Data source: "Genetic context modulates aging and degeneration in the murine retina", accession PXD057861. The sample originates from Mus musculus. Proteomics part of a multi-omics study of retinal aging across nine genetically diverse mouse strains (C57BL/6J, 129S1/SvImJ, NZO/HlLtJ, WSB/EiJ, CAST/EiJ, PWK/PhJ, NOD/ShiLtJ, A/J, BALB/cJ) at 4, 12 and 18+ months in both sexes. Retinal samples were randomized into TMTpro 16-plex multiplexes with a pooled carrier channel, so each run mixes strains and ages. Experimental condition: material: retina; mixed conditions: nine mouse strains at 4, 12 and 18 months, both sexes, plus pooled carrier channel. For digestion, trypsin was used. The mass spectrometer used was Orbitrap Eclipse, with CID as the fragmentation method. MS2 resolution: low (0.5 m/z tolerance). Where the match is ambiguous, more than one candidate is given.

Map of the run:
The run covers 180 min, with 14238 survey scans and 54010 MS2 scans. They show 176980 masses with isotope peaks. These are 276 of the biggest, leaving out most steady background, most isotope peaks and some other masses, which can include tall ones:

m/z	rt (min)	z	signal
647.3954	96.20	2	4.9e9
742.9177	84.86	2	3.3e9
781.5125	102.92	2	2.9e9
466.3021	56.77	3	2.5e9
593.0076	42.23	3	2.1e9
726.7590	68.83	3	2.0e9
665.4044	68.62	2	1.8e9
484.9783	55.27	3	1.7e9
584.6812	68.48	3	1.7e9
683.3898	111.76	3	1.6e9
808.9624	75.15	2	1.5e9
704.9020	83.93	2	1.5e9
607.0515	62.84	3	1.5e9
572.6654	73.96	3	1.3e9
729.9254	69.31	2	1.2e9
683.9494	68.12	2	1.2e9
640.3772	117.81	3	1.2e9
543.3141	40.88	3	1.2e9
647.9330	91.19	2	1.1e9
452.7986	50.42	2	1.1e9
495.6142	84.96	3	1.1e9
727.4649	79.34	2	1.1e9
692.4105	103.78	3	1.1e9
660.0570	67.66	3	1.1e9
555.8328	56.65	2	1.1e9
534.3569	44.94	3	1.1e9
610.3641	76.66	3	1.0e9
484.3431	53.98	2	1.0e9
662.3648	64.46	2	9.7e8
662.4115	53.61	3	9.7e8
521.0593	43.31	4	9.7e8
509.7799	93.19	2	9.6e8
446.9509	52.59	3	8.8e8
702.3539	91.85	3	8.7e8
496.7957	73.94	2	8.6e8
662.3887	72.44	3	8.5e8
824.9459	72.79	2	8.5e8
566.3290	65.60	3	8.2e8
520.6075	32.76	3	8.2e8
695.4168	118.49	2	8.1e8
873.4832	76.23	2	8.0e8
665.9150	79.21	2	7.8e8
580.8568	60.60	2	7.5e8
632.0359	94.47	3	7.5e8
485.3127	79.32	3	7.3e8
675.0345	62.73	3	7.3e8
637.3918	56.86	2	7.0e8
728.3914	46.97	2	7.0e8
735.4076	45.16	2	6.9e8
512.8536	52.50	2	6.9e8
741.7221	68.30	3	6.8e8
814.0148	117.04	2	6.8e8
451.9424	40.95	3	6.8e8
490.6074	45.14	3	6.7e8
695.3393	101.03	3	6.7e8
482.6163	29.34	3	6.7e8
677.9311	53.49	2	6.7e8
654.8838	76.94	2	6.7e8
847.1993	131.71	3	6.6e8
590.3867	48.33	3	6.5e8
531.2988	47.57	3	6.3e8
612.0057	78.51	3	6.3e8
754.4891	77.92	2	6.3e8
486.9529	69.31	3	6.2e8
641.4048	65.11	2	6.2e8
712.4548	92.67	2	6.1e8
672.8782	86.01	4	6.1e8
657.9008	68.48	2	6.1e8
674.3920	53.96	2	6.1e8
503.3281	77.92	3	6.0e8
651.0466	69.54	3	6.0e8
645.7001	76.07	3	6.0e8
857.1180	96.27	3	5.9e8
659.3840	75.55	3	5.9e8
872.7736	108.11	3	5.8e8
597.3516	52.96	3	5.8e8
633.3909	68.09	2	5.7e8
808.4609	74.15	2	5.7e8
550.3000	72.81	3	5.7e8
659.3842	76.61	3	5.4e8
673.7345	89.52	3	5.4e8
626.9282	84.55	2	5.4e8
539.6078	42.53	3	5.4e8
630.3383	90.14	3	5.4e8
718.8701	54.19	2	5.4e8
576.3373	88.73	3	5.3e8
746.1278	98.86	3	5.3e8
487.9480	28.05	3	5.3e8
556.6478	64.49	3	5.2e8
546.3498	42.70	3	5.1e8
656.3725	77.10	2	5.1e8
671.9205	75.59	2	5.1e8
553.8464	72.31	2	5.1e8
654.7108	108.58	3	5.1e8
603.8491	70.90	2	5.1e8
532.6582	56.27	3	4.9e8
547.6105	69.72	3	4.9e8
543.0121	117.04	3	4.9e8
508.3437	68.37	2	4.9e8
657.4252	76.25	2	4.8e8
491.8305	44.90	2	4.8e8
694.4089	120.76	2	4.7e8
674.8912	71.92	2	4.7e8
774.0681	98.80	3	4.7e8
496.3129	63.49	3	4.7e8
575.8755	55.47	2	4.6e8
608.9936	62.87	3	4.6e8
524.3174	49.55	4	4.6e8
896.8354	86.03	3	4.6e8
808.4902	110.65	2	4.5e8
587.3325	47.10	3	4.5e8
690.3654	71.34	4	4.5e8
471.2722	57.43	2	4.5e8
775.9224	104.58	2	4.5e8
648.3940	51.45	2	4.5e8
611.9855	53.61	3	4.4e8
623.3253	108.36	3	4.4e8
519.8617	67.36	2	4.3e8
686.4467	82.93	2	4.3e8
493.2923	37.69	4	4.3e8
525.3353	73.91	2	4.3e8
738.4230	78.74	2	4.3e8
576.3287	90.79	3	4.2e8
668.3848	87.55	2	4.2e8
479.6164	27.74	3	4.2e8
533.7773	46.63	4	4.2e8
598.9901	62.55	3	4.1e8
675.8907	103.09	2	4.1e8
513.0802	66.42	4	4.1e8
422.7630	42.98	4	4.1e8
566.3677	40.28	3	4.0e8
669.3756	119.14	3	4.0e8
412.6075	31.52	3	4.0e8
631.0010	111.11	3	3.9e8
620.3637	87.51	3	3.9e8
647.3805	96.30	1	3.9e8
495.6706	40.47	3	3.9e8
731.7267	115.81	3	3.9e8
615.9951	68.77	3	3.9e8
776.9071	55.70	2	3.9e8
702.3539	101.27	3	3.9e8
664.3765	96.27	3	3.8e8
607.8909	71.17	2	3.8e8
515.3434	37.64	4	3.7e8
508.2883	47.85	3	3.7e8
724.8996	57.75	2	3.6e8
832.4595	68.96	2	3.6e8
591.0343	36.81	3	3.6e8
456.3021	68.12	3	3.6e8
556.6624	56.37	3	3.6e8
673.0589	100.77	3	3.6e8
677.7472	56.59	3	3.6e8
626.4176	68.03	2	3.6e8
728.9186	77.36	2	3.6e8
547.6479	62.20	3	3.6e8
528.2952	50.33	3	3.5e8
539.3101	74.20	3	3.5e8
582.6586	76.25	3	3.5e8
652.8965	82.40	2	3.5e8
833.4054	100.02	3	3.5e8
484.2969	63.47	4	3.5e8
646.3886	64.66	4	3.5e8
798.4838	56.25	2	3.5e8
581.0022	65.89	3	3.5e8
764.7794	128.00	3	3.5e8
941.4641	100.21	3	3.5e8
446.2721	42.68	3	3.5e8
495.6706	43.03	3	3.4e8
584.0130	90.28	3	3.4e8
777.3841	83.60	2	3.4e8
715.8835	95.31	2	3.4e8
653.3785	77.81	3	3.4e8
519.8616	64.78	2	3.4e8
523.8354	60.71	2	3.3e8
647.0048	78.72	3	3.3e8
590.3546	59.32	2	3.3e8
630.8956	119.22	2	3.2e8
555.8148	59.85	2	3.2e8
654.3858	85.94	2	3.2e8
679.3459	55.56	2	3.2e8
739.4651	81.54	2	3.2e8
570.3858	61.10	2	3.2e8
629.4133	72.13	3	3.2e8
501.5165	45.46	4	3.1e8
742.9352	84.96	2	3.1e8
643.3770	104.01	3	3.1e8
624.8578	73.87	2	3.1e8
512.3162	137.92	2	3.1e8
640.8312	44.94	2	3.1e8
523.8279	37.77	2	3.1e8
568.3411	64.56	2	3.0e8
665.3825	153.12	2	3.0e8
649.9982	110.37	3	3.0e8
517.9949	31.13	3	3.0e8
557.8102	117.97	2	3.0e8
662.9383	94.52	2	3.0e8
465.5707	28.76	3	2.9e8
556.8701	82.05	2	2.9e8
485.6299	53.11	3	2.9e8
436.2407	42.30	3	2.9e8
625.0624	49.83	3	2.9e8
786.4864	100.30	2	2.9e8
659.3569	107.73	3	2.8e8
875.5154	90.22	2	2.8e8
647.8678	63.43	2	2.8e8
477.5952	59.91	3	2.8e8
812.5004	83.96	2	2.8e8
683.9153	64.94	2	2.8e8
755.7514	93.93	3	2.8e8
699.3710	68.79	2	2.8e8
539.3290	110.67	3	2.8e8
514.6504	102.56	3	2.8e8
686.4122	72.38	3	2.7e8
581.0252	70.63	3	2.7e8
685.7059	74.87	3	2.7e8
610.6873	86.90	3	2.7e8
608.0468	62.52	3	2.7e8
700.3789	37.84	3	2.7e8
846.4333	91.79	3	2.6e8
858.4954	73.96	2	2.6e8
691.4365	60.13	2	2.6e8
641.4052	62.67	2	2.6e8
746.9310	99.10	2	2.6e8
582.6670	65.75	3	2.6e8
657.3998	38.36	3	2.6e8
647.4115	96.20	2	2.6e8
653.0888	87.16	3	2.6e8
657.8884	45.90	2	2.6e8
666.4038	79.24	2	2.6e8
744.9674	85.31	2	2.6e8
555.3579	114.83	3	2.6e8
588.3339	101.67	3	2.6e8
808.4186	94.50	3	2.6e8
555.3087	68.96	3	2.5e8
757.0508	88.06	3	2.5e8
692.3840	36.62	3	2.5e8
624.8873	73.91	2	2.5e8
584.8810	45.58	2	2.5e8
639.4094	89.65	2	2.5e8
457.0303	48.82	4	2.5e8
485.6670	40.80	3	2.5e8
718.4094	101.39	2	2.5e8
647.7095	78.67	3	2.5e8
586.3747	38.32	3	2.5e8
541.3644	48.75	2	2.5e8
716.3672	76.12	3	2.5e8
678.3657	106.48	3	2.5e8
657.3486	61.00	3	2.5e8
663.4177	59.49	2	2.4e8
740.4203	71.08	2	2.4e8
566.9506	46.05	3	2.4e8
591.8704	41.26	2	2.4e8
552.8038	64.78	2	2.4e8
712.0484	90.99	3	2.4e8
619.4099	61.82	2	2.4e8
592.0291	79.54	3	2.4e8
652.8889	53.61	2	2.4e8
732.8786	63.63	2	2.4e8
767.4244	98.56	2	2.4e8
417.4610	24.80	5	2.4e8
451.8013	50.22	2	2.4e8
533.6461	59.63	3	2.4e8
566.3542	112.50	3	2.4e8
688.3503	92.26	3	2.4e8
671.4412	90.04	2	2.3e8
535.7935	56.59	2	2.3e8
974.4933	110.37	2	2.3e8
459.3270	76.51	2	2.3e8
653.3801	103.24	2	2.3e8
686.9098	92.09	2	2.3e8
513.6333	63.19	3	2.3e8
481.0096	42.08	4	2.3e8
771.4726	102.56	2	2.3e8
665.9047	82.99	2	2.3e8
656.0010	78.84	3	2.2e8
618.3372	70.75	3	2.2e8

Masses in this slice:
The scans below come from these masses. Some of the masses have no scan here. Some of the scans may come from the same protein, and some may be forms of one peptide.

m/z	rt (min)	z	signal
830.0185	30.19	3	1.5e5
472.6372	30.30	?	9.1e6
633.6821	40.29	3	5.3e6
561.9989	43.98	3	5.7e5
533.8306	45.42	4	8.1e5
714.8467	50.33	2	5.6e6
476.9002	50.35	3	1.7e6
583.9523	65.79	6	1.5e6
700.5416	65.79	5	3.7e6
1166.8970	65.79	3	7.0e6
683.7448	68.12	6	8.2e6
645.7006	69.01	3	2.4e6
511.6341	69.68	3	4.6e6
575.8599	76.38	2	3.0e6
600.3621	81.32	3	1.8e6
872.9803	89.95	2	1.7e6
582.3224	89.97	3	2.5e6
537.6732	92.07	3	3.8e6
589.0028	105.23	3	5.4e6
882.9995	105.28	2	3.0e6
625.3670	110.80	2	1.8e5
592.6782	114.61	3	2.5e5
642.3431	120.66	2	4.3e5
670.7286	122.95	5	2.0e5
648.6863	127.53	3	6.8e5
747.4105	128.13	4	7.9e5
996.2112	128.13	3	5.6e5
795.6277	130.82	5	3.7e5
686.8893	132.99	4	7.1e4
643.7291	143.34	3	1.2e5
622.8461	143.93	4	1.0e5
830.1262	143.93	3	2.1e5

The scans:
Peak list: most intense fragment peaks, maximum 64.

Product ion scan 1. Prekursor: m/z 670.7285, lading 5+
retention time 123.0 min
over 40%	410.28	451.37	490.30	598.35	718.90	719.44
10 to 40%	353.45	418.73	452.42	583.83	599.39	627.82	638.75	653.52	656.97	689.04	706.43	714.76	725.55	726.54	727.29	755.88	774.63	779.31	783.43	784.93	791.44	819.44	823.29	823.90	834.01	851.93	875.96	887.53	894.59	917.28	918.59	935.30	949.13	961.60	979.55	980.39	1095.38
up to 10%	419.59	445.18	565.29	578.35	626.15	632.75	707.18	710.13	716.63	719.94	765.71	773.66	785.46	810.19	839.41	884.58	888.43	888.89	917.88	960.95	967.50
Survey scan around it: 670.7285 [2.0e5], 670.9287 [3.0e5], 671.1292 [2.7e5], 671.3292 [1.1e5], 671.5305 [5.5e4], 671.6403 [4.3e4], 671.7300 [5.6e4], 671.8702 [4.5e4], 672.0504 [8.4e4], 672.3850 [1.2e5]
Candidate: (tmtpro)-LC(cam)QLC(cam)PGC(cam)GC(cam)SSTQPFFGYVGAFK(tmtpro)
Estimated confidence: 90%
Could also be: none found
Ion assignments: {"451.37": "y1", "490.30": "b5²⁺", "410.28": "b4²⁺", "598.35": "y2", "718.90": "y10²⁺", "819.44": "b4", "726.54": "y4", "706.43": "b3", "979.55": "b5", "599.39": "y2 13C", "980.39": "b5 13C", "452.42": "y1 13C", "578.35": "b2", "884.58": "b13-H2O²⁺"}

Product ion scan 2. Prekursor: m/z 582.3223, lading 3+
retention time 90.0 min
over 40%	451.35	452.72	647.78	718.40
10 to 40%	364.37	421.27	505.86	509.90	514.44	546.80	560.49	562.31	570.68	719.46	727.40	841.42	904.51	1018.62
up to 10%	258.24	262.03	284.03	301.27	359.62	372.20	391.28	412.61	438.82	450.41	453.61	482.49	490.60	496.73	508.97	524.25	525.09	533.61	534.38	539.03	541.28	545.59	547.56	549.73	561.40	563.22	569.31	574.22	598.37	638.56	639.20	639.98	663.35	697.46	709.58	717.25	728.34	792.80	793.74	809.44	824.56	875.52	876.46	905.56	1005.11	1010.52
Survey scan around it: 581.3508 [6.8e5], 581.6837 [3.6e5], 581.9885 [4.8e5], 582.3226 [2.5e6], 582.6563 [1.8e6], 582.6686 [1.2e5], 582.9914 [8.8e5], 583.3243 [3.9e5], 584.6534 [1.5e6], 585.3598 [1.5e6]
Candidate: (tmtpro)-NDIAWNFEK(tmtpro)
Estimated confidence: 99%
Could also be: none found
Ion assignments: {"718.40": "b4", "451.35": "y1", "647.78": "b8²⁺", "452.72": "b5²⁺", "509.90": "b6²⁺", "727.40": "y3", "904.51": "b5", "514.44": "y5²⁺", "1018.62": "b6", "421.27": "y4²⁺", "841.42": "y4", "719.46": "b4 13C", "364.37": "y3²⁺", "359.62": "b4²⁺", "534.38": "b2", "905.56": "b5 13C", "728.34": "y3 13C", "391.28": "a1"}

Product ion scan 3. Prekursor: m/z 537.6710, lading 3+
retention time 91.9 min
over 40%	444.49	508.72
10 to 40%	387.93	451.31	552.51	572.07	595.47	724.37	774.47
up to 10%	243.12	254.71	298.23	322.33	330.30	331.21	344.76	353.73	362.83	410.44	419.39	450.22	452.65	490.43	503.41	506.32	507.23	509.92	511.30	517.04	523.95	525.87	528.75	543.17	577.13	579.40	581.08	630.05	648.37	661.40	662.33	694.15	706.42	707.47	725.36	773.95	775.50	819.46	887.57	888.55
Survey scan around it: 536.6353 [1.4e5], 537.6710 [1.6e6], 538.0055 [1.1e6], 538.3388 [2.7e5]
Candidate: (tmtpro)-VVSAIIESGK(tmtpro)
Estimated confidence: 99%
Could also be: none found
Ion assignments: {"508.72": "b7²⁺", "444.49": "b6²⁺", "595.47": "y3", "552.51": "b8²⁺", "774.47": "b5", "451.31": "y1", "387.93": "b5²⁺", "572.07": "b9-H2O²⁺", "724.37": "y4", "887.57": "b6", "661.40": "b4", "581.08": "b9²⁺", "706.42": "y4-H2O", "775.50": "b5 13C", "419.39": "y5²⁺", "362.83": "y4²⁺", "725.36": "y4 13C", "888.55": "b6 13C", "662.33": "b4 13C", "707.47": "y4-H2O 13C"}

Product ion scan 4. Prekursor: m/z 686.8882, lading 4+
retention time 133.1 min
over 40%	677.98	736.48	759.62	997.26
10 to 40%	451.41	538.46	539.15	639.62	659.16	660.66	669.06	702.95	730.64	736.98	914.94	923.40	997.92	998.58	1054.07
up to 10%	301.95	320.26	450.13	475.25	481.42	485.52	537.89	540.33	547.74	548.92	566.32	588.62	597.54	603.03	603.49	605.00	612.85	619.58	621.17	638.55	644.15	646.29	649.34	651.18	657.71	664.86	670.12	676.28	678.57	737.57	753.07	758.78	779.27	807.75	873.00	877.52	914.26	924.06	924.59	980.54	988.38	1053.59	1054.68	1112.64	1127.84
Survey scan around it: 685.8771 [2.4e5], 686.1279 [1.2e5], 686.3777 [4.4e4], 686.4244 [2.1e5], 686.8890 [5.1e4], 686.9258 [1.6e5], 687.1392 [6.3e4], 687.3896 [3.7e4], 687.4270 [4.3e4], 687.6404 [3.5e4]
Candidate: (tmtpro)-FPETGYLWHVPLTFITSK(tmtpro)
Estimated confidence: 99%
Could also be: none found
Ion assignments: {"997.26": "b14²⁺", "639.62": "y3", "451.41": "y1", "538.46": "y2", "923.40": "b13²⁺", "1054.07": "b15²⁺", "988.38": "b14-H2O²⁺", "678.57": "b3", "1112.64": "b7"}

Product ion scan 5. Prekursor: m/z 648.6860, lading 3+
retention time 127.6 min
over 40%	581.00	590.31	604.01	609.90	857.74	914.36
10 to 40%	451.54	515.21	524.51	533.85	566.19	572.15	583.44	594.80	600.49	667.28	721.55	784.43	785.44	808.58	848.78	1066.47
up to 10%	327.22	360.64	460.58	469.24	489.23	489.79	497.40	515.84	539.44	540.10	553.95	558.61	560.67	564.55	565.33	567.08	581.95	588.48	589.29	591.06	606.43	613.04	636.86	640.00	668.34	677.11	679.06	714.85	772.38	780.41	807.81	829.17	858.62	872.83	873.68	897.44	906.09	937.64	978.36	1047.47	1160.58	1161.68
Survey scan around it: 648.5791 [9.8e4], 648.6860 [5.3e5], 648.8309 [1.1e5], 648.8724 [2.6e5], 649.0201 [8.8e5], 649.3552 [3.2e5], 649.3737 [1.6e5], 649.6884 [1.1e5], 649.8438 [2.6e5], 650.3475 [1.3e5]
Candidate: (tmtpro)-MGLDPTQLPVGENGIV
Estimated confidence: 90%
Could also be: none found
Ion assignments: {"581.00": "b8²⁺", "857.74": "b14²⁺", "914.36": "b15²⁺", "784.43": "y8", "524.51": "b7²⁺", "848.78": "b14-H2O²⁺", "721.55": "b4", "572.15": "b8-H2O²⁺", "785.44": "y8 13C", "588.48": "y6", "679.06": "b10²⁺", "829.17": "b13²⁺", "606.43": "b3"}

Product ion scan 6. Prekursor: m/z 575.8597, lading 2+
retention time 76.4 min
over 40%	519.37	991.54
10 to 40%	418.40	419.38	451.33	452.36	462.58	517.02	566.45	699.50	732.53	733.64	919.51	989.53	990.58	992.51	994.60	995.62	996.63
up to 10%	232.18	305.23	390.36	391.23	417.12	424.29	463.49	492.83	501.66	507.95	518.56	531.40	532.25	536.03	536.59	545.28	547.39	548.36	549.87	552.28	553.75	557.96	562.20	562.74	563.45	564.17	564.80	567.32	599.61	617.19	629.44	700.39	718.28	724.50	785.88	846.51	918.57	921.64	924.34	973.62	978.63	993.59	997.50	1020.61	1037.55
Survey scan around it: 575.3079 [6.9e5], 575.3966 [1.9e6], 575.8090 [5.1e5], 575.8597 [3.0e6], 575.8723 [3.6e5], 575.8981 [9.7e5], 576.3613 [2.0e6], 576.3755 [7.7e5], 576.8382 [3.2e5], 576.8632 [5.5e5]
Candidate: (tmtpro)-LLTTGVSR
Estimated confidence: 40%
Could also be: (tmtpro)-ITITVSGR (20%)
Ion assignments under the best match: {"519.37": "y5", "733.64": "y7 or b4", "418.40": "y4 or b1", "390.36": "a1", "531.40": "b2"}

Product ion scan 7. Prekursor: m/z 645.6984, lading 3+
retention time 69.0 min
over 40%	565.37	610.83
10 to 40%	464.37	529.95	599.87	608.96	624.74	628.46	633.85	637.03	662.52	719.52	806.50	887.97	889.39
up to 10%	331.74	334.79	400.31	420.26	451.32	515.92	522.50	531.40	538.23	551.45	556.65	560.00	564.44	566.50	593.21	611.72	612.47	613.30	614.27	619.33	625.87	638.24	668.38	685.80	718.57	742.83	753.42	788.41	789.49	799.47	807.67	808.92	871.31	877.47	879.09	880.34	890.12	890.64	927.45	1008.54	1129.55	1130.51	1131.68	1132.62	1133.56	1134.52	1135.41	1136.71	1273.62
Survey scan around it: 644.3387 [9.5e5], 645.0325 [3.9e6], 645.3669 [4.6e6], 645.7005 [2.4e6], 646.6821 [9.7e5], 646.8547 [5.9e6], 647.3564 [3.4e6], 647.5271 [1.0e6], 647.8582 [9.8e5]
Candidate: (tmtpro)-LLHMQMASGPNK(tmtpro)
Estimated confidence: 99%
Could also be: none found
Ion assignments: {"565.37": "y2", "628.46": "b9-H2O²⁺", "662.52": "y3", "529.95": "b6²⁺", "806.50": "y5", "719.52": "y4", "608.96": "b8²⁺", "464.37": "b5²⁺", "599.87": "b8-H2O²⁺", "451.32": "y1", "877.47": "y6", "807.67": "y5 13C", "742.83": "b11²⁺", "668.38": "b3", "1008.54": "y7", "799.47": "b4", "400.31": "b4²⁺", "1273.62": "b9", "331.74": "y3²⁺", "531.40": "b2", "1129.55": "b7", "334.79": "b3²⁺", "566.50": "y2 13C", "685.80": "b10²⁺", "1136.71": "y8", "789.49": "y5-NH3", "927.45": "b5"}

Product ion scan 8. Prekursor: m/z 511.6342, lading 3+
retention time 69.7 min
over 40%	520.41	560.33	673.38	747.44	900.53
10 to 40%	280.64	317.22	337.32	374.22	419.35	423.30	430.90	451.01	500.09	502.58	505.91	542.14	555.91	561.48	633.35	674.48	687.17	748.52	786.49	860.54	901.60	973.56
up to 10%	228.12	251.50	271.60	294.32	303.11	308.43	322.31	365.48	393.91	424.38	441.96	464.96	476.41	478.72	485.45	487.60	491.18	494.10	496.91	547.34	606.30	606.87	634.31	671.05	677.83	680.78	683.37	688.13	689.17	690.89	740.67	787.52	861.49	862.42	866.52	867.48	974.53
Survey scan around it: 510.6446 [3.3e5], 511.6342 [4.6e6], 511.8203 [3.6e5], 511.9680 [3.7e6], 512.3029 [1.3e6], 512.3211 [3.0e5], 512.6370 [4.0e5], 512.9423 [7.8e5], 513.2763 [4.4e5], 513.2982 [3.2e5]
Candidate: (tmtpro)-NTINLIHTFR
Estimated confidence: 99%
Could also be: none found
Ion assignments: {"560.33": "y4", "520.41": "b2", "747.44": "b4", "900.53": "y7", "673.38": "y5", "451.01": "y7²⁺", "860.54": "b5", "633.35": "b3", "423.30": "y3", "430.90": "b5²⁺", "280.64": "y4²⁺", "374.22": "b4²⁺", "317.22": "b3²⁺", "973.56": "b6", "505.91": "parent-H2O³⁺", "555.91": "b7²⁺", "786.49": "y6", "748.52": "b4 13C", "337.32": "y5²⁺", "901.60": "y7 13C", "561.48": "y4 13C", "674.48": "y5 13C", "419.35": "b1", "393.91": "y6²⁺", "861.49": "b5 13C", "322.31": "y2", "634.31": "b3 13C", "787.52": "y6 13C", "424.38": "y3 13C", "606.30": "b8²⁺", "974.53": "b6 13C"}

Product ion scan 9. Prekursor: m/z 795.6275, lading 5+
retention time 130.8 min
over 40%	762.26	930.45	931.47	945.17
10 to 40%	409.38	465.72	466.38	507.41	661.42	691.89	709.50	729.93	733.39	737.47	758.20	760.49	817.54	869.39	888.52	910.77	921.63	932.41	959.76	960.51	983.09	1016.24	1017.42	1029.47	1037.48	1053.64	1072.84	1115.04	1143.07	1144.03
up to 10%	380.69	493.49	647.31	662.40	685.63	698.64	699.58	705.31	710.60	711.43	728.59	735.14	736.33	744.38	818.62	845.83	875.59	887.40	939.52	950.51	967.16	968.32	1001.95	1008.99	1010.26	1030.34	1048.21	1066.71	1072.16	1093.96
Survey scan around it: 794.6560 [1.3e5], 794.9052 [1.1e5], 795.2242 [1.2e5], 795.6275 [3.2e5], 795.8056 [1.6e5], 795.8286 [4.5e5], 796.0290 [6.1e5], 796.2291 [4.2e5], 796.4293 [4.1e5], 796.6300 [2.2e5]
Candidate: (tmtpro)-VSGLVGPVNPAAC(cam)RPAELLAQEAGVALVPWGC(cam)PGTR
Estimated confidence: 60%
Could also be: none found
Ion assignments: {"930.45": "y8", "931.47": "y8 13C", "760.49": "b5", "817.54": "b6", "661.42": "b4", "1053.64": "y20-H2O²⁺ or y30³⁺", "465.72": "y8²⁺", "1143.07": "y33³⁺", "1029.47": "y9", "662.40": "b4 13C", "818.62": "b6 13C", "1030.34": "y9 13C", "647.31": "y6"}

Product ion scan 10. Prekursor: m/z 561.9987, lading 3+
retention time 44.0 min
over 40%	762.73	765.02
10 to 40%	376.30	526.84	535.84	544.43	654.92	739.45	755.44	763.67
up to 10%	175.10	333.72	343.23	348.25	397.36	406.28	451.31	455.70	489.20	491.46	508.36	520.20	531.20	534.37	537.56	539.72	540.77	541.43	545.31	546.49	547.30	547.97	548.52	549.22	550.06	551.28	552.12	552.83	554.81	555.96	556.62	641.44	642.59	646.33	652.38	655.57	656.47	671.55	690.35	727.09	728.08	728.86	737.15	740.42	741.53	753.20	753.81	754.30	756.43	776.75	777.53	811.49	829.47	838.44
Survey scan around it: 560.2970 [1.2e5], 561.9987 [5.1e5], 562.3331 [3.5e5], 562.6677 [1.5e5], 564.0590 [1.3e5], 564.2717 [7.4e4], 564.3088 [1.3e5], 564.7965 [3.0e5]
Candidate: (tmtpro)-APPASTVSGIRPAR
Estimated confidence: 99%
Could also be: none found
Ion assignments: {"654.92": "y13²⁺", "755.44": "b13²⁺", "376.30": "b1", "739.45": "y7-NH3", "555.96": "parent-H2O³⁺", "646.33": "y13-H2O²⁺ or y13-NH3²⁺", "671.55": "b11²⁺", "343.23": "y3", "641.44": "b4", "740.42": "y7-NH3 13C", "348.25": "a1", "811.49": "b6-H2O", "642.59": "b4 13C", "175.10": "y1", "829.47": "b6"}

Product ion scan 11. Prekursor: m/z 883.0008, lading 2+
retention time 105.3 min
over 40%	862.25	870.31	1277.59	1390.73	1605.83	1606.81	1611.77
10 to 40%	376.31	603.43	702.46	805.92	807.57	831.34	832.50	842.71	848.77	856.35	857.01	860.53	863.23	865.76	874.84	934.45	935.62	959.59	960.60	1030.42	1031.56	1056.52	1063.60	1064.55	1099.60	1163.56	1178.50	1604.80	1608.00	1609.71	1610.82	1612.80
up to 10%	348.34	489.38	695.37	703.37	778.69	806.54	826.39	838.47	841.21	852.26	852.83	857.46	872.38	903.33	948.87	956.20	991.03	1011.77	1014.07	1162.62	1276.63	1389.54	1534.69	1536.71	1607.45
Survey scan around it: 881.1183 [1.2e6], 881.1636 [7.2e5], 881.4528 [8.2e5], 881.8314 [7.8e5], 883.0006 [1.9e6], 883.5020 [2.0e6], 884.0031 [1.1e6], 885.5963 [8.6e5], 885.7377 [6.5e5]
Candidate: (tmtpro)-AINVEQAFQTIAR
Estimated confidence: 90%
Could also be: none found
Ion assignments: {"376.31": "b1", "603.43": "b3", "702.46": "b4", "1063.60": "y9", "934.45": "y8", "959.59": "b6", "489.38": "b2", "695.37": "y12²⁺", "1162.62": "y10", "1276.63": "y11", "703.37": "b4 13C", "348.34": "a1", "806.54": "y7"}

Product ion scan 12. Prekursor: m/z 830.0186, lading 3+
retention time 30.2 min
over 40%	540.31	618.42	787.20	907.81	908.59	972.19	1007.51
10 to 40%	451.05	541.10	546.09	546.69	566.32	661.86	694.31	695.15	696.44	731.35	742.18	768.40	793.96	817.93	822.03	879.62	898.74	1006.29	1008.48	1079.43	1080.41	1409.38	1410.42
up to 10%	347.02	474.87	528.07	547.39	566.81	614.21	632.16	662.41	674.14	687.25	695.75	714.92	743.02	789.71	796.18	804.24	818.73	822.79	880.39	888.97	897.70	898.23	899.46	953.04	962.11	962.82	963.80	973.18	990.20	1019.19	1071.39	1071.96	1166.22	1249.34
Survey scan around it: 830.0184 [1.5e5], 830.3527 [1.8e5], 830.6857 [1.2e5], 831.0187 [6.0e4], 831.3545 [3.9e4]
Candidate: (ac)-SGC(cam)QAQGDC(cam)C(cam)SRPC(cam)GAQDK(tmtpro)
Estimated confidence: 99%
Could also be: none found
Ion assignments: {"972.19": "y14²⁺", "787.20": "y18³⁺", "907.81": "y13²⁺", "540.31": "y7²⁺", "1007.51": "y15²⁺", "618.42": "y8²⁺ or b11-H2O²⁺", "546.09": "b5", "566.32": "y2", "1409.38": "b12", "742.18": "y10²⁺", "879.62": "y12²⁺", "696.44": "b12-H2O²⁺", "1079.43": "y7", "822.03": "y11²⁺", "898.74": "y13-H2O²⁺", "661.86": "y9²⁺", "451.05": "y1", "1006.29": "b9", "694.31": "y3", "731.35": "b7", "1080.41": "y7 13C", "962.11": "b17²⁺", "804.24": "y5-H2O", "674.14": "b6", "888.97": "b16-H2O²⁺", "1019.19": "b18²⁺", "1166.22": "b10", "347.02": "b3", "1071.39": "y16²⁺", "528.07": "b5-H2O", "897.70": "b16²⁺", "474.87": "b4", "962.82": "y14-H2O²⁺"}

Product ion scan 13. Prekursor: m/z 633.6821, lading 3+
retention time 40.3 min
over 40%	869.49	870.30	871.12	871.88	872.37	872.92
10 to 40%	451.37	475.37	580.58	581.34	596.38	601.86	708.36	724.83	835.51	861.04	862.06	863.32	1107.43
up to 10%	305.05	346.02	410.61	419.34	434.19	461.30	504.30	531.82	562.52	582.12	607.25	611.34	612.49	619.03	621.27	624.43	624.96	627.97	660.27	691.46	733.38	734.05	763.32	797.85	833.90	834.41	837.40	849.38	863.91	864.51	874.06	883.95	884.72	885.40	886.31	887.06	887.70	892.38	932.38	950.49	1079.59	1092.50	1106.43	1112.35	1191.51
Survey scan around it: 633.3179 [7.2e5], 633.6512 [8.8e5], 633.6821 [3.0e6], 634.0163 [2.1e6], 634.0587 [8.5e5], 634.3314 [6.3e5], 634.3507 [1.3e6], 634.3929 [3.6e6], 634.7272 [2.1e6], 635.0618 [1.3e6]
Candidate: (tmtpro)-ERTEELEQEK(tmtpro)
Estimated confidence: 99%
Could also be: none found
Ion assignments: {"580.58": "y2", "708.36": "y3", "451.37": "y1", "475.37": "b5²⁺", "660.27": "b8²⁺", "950.49": "y5", "837.40": "y4", "733.38": "y9²⁺", "1079.59": "y6"}

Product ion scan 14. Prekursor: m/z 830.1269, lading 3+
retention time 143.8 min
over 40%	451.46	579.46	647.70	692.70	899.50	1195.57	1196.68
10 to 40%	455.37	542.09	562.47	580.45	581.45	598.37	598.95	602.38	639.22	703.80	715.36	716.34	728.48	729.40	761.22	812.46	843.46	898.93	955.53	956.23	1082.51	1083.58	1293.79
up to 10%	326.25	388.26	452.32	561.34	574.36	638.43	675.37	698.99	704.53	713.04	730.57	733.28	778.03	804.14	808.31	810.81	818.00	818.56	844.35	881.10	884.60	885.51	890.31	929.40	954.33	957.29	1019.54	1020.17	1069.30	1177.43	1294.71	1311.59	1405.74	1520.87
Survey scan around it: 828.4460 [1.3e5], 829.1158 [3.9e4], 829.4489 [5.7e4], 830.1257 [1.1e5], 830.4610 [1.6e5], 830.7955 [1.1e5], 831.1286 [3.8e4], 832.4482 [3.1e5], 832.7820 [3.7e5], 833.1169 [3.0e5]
Candidate: (tmtpro)-FEFPEQLPLDEFLQK(tmtpro)
Estimated confidence: 99%
Could also be: none found
Ion assignments: {"1195.57": "b7", "579.46": "y2", "647.70": "y8²⁺", "451.46": "y1", "692.70": "y3", "955.53": "b13²⁺", "898.93": "b12²⁺", "728.48": "b3", "1082.51": "b6", "761.22": "b10²⁺", "729.40": "b3 13C", "562.47": "y2-NH3", "1293.79": "y8", "542.09": "b6²⁺ or y6²⁺", "598.37": "b7²⁺", "703.80": "b9²⁺ or y9²⁺", "580.45": "y2 13C", "890.31": "b12-H2O²⁺", "881.10": "y12²⁺", "1294.71": "y8 13C", "1405.74": "b9", "561.34": "y2-H2O", "1520.87": "b10"}

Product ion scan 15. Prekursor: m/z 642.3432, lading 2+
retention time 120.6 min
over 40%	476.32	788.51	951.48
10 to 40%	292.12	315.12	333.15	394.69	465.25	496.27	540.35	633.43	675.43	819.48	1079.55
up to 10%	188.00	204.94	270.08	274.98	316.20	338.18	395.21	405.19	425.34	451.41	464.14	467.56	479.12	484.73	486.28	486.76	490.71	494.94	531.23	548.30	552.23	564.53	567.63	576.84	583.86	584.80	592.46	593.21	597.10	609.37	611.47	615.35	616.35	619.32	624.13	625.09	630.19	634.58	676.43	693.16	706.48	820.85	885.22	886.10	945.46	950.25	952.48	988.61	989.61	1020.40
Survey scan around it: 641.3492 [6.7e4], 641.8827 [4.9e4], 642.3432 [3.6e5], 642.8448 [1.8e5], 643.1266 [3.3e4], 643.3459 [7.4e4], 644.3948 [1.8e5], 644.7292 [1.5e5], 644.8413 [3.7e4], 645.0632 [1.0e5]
Candidate: (tmtpro)-C(cam)PLLYQW
Estimated confidence: 99%
Could also be: none found
Ion assignments: {"788.51": "b4", "951.48": "b5", "496.27": "y3", "333.15": "y2", "465.25": "b1", "1079.55": "b6", "819.48": "y6", "633.43": "parent-H2O²⁺", "675.43": "b3", "315.12": "y2-H2O", "479.12": "y3-NH3", "609.37": "y4", "952.48": "b5 13C", "676.43": "b3 13C"}

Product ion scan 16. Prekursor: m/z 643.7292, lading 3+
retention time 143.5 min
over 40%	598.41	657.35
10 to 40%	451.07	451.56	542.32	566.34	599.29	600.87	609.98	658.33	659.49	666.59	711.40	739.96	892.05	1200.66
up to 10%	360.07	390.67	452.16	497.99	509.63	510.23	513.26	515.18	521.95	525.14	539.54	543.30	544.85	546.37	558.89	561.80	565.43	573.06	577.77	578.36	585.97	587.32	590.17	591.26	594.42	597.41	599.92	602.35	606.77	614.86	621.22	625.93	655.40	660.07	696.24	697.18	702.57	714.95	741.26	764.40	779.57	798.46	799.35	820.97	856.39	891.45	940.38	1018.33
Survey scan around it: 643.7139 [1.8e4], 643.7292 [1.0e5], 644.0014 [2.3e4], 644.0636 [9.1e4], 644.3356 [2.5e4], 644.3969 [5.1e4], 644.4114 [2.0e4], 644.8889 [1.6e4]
Candidate: (tmtpro)-QLLPFDLSIFK(tmtpro)
Estimated confidence: 99%
Could also be: none found
Ion assignments: {"598.41": "y2", "657.35": "b9-H2O²⁺", "659.49": "b3", "739.96": "b10²⁺", "609.98": "b8²⁺", "666.59": "b9²⁺", "600.87": "b8-H2O²⁺", "1200.66": "b8-H2O", "451.56": "y1", "566.34": "b7²⁺", "711.40": "y3", "599.29": "y2 13C", "546.37": "b2", "798.46": "y4", "587.32": "y7²⁺"}

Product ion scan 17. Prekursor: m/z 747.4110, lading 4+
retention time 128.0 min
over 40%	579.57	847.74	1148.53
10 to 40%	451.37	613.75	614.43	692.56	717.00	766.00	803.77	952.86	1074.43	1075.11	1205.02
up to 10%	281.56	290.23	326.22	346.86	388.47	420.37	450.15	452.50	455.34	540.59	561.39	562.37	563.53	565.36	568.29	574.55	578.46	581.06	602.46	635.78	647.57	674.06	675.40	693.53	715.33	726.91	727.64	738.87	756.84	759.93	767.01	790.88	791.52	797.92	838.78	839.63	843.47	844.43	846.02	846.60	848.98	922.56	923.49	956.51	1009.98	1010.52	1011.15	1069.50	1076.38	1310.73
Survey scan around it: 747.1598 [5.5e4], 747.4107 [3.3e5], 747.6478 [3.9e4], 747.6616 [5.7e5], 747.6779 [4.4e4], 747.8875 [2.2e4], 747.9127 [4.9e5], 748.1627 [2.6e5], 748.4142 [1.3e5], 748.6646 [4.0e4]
Against scan 14, the neutral mass is about 498.26 Da heavier. Recurring here: that scan's y1, y2 and y3. Moved by the same mass, divided by the ion's charge: that scan's b7²⁺ to 847.74 (b11²⁺ here), b12²⁺ to 1148.53 (b16²⁺ here), b13²⁺ to 1205.02 (b17²⁺ here).
Candidate: (tmtpro)-INDRFEFPEQLPLDEFLQK(tmtpro)
Estimated confidence: 99%
Could also be: none found
Ion assignments: {"847.74": "b11²⁺", "1148.53": "b16²⁺", "579.57": "y2", "451.37": "y1", "803.77": "b4", "1074.43": "b15²⁺", "1205.02": "b17²⁺", "952.86": "b13²⁺", "692.56": "y3", "613.75": "b7²⁺", "562.37": "y2-NH3", "790.88": "b10²⁺", "647.57": "b3", "540.59": "b6²⁺", "452.50": "y1 13C", "838.78": "b11-H2O²⁺", "346.86": "y3²⁺", "726.91": "b9²⁺", "693.53": "y3 13C", "563.53": "y2-NH3 13C"}

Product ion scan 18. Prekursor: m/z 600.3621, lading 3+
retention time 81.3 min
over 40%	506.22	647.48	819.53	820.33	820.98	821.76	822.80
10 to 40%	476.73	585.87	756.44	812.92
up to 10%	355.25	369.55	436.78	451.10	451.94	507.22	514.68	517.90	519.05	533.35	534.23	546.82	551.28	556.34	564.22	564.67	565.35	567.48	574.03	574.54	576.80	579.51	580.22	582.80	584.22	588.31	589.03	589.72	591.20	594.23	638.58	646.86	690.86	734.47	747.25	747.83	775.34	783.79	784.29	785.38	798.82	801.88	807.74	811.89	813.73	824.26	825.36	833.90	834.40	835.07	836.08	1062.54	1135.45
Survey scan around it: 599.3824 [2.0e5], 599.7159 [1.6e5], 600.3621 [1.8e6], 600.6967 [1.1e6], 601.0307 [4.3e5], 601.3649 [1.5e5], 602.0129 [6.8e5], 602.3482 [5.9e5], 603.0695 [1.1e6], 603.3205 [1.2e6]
Candidate: (tmtpro)-K(tmtpro)TNIIDSMLR
Estimated confidence: 99%
Could also be: none found
Ion assignments: {"647.48": "b6²⁺", "506.22": "y4", "812.92": "b9²⁺", "476.73": "b3²⁺", "756.44": "b8²⁺", "533.35": "b4²⁺", "1062.54": "y9", "734.47": "y6", "507.22": "y4 13C"}

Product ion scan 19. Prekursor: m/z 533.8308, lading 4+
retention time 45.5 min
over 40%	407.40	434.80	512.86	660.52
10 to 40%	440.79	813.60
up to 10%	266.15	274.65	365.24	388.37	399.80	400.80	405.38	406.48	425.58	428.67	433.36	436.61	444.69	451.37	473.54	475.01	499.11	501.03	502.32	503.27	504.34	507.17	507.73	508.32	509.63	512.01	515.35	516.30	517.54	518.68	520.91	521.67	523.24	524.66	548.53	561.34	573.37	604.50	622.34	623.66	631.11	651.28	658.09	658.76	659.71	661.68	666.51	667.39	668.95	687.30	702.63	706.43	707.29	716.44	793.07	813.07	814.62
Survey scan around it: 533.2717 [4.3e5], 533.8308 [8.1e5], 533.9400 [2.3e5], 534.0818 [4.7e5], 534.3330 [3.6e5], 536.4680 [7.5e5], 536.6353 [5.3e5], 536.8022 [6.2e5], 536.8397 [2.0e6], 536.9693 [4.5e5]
Candidate: (tmtpro)-QAPQASK(tmtpro)PPAPK(tmtpro)
Estimated confidence: 99%
Could also be: none found
Ion assignments: {"407.40": "y5²⁺", "660.52": "b7²⁺", "813.60": "y5", "814.62": "y5 13C", "548.53": "y2", "504.34": "b2", "702.63": "y8²⁺", "793.07": "b10²⁺", "451.37": "y1"}

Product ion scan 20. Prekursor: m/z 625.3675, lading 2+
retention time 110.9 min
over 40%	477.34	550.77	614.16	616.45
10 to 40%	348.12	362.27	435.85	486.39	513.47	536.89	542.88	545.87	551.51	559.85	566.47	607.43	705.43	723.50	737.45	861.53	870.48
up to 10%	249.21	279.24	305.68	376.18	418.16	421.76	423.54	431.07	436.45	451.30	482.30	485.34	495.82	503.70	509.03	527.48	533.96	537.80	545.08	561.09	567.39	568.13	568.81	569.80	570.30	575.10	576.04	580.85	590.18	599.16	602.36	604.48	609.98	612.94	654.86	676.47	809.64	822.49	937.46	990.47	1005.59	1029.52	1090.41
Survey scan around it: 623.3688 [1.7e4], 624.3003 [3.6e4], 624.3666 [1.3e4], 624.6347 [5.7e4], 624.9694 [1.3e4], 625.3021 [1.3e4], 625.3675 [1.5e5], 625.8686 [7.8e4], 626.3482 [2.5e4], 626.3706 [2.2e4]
Candidate: (tmtpro)-AHPLFTFL
Estimated confidence: 99%
Could also be: none found
Ion assignments: {"616.45": "parent-H2O²⁺", "513.47": "b2", "486.39": "b6²⁺", "559.85": "b7²⁺", "435.85": "b5²⁺", "723.50": "b4", "870.48": "b5", "737.45": "y6", "362.27": "y3-H2O or b4²⁺", "348.12": "a1", "705.43": "b4-H2O", "527.48": "y4", "279.24": "y2", "376.18": "b1", "485.34": "a2"}

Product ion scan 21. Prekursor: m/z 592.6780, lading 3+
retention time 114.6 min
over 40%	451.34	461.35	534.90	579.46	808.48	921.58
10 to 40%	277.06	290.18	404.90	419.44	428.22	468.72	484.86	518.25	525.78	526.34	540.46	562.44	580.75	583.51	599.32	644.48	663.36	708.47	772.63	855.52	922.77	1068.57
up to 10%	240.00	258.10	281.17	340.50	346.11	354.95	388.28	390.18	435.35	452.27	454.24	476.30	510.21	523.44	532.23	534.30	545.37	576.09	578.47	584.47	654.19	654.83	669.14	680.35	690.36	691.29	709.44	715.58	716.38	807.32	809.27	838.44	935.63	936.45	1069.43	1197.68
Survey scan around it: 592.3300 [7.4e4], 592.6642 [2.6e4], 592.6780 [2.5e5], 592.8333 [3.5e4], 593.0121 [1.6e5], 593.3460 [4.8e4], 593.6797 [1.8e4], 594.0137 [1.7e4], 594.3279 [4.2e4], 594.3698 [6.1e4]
Candidate: (tmtpro)-FDLQLFEQK(tmtpro)
Estimated confidence: 99%
Could also be: none found
Ion assignments: {"461.35": "b5²⁺", "451.34": "y1", "534.90": "b6²⁺", "921.58": "b5", "808.48": "b4", "579.46": "y2", "708.47": "y3", "428.22": "y4²⁺", "404.90": "b4²⁺", "1068.57": "b6", "599.32": "b7²⁺", "663.36": "b8²⁺ or y8²⁺", "855.52": "y4", "419.44": "y4-H2O²⁺", "525.78": "b6-H2O²⁺", "922.77": "b5 13C", "484.86": "y5²⁺", "562.44": "y2-NH3", "290.18": "y2²⁺", "354.95": "y3²⁺", "1069.43": "b6 13C", "1197.68": "b7", "838.44": "y4-NH3", "680.35": "b3", "709.44": "y3 13C", "690.36": "y3-H2O"}

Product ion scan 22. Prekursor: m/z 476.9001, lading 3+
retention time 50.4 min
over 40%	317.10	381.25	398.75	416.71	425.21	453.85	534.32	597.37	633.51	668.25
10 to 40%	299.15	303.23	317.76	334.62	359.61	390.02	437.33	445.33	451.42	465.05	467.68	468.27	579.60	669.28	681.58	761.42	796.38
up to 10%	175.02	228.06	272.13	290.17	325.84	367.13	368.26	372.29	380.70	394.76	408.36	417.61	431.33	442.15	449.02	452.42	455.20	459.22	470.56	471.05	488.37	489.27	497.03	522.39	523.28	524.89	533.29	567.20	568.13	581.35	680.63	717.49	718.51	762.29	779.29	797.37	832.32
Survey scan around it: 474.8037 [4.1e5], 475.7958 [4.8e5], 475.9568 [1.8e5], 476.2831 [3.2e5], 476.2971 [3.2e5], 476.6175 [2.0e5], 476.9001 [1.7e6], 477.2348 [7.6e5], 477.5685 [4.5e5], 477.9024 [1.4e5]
Candidate: (tmtpro)-DGGVQAC(cam)FDR
Estimated confidence: 99%
Could also be: none found
Ion assignments: {"398.75": "y6²⁺", "633.51": "b4", "534.32": "b3", "668.25": "y5", "416.71": "b6²⁺", "381.25": "b5²⁺", "597.37": "y4", "437.33": "y3", "796.38": "y6", "334.62": "y5²⁺", "669.28": "y5 13C", "299.15": "y4²⁺", "761.42": "b5", "372.29": "b5-H2O²⁺", "290.17": "y2", "797.37": "y6 13C", "762.29": "b5 13C", "175.02": "y1", "272.13": "y2-H2O"}

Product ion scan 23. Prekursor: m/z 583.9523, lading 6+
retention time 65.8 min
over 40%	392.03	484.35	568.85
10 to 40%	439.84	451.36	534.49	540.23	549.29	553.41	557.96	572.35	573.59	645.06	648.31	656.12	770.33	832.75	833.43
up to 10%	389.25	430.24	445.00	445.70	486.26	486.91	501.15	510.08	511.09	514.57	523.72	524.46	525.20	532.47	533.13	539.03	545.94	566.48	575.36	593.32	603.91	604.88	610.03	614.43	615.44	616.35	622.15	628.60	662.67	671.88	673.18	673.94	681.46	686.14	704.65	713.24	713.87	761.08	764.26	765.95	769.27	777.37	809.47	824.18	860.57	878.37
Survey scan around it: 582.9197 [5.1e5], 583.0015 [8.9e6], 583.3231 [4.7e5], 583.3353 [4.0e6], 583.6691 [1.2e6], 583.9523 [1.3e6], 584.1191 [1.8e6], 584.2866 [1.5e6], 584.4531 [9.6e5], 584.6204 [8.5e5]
Candidate: (tmtpro)-NDQDTWDYTNPNLSGQGDPGSNPNK(tmtpro)R
Estimated confidence: 98%
Could also be: none found
Ion assignments: {"540.23": "y13³⁺", "539.03": "y7²⁺", "878.37": "b5", "777.37": "b4", "809.47": "y13²⁺"}

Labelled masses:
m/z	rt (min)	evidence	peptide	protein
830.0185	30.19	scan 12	(ac)-SGC(cam)QAQGDC(cam)C(cam)SRPC(cam)GAQDK(tmtpro)	Apip
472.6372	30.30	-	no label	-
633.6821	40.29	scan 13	(tmtpro)-ERTEELEQEK(tmtpro)	Gucy2e
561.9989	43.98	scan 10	(tmtpro)-APPASTVSGIRPAR	Oxr1
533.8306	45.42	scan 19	(tmtpro)-QAPQASK(tmtpro)PPAPK(tmtpro)	Oxr1
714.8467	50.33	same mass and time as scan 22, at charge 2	(tmtpro)-DGGVQAC(cam)FDR	Gnat2
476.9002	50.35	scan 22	(tmtpro)-DGGVQAC(cam)FDR	Gnat2
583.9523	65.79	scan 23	(tmtpro)-NDQDTWDYTNPNLSGQGDPGSNPNK(tmtpro)R	Hnrnpl
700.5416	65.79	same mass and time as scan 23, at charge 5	(tmtpro)-NDQDTWDYTNPNLSGQGDPGSNPNK(tmtpro)R	Hnrnpl
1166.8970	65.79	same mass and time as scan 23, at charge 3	(tmtpro)-NDQDTWDYTNPNLSGQGDPGSNPNK(tmtpro)R	Hnrnpl
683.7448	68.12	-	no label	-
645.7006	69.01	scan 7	(tmtpro)-LLHMQMASGPNK(tmtpro)	Gucy2e
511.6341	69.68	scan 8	(tmtpro)-NTINLIHTFR	Arpc2
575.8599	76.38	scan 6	(tmtpro)-LLTTGVSR (only a guess)	-
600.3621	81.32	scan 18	(tmtpro)-K(tmtpro)TNIIDSMLR	Gucy2e (or a close relative)
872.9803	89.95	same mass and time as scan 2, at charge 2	(tmtpro)-NDIAWNFEK(tmtpro)	Gpx1
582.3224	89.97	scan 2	(tmtpro)-NDIAWNFEK(tmtpro)	Gpx1
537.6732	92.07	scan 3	(tmtpro)-VVSAIIESGK(tmtpro)	Lancl2
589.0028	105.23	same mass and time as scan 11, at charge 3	(tmtpro)-AINVEQAFQTIAR	Rab7a
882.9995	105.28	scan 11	(tmtpro)-AINVEQAFQTIAR	Rab7a
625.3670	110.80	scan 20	(tmtpro)-AHPLFTFL	Gpx1
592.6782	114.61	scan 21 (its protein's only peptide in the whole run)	(tmtpro)-FDLQLFEQK(tmtpro)	Itsn2 (rests on one peptide)
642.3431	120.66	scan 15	(tmtpro)-C(cam)PLLYQW	Lancl2
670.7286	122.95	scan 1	(tmtpro)-LC(cam)QLC(cam)PGC(cam)GC(cam)SSTQPFFGYVGAFK(tmtpro)	Tf
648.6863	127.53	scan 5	(tmtpro)-MGLDPTQLPVGENGIV	Apip
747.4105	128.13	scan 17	(tmtpro)-INDRFEFPEQLPLDEFLQK(tmtpro)	Usp7
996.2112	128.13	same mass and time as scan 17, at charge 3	(tmtpro)-INDRFEFPEQLPLDEFLQK(tmtpro)	Usp7
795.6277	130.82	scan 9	(tmtpro)-VSGLVGPVNPAAC(cam)RPAELLAQEAGVALVPWGC(cam)PGTR (uncertain)	Gucy2e, if the peptide is right
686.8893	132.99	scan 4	(tmtpro)-FPETGYLWHVPLTFITSK(tmtpro)	Erap1
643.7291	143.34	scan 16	(tmtpro)-QLLPFDLSIFK(tmtpro)	Nisch
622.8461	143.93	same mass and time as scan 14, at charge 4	(tmtpro)-FEFPEQLPLDEFLQK(tmtpro)	Usp7
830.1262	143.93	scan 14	(tmtpro)-FEFPEQLPLDEFLQK(tmtpro)	Usp7

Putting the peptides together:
- Scans 2 and 20: 2 peptides of Glutathione peroxidase 1 (Gpx1, P11352). These scans cover residues 120-127 and 156-164 of its 201 residues.
- Scans 3 and 15: 2 peptides of LanC-like protein 2 (Lancl2, Q9JJK2). These scans cover residues 227-236 and 248-254 of its 450 residues.
- Scans 5 and 12: 2 peptides of Methylthioribulose-1-phosphate dehydratase (Apip, Q9WVQ5). These scans cover residues 2-20 and 226-241 of its 241 residues.
- Scans 7, 13 and 18: 3 peptides of Retinal guanylyl cyclase 1 (Gucy2e, P52785). These scans cover residues 494-505, 816-825 and 840-849 of its 1108 residues. 1 of the peptides could also come from a close relative. Scan 9 may belong here too.
- Scans 10 and 19: 2 peptides of Oxidation resistance protein 1 (Oxr1, Q4KMM3). These scans cover residues 32-43 and 185-198 of its 866 residues.
- Scans 14 and 17: 2 peptides of Ubiquitin carboxyl-terminal hydrolase 7 (Usp7, Q6A4J8). These scans cover residues 422-440 of its 1103 residues.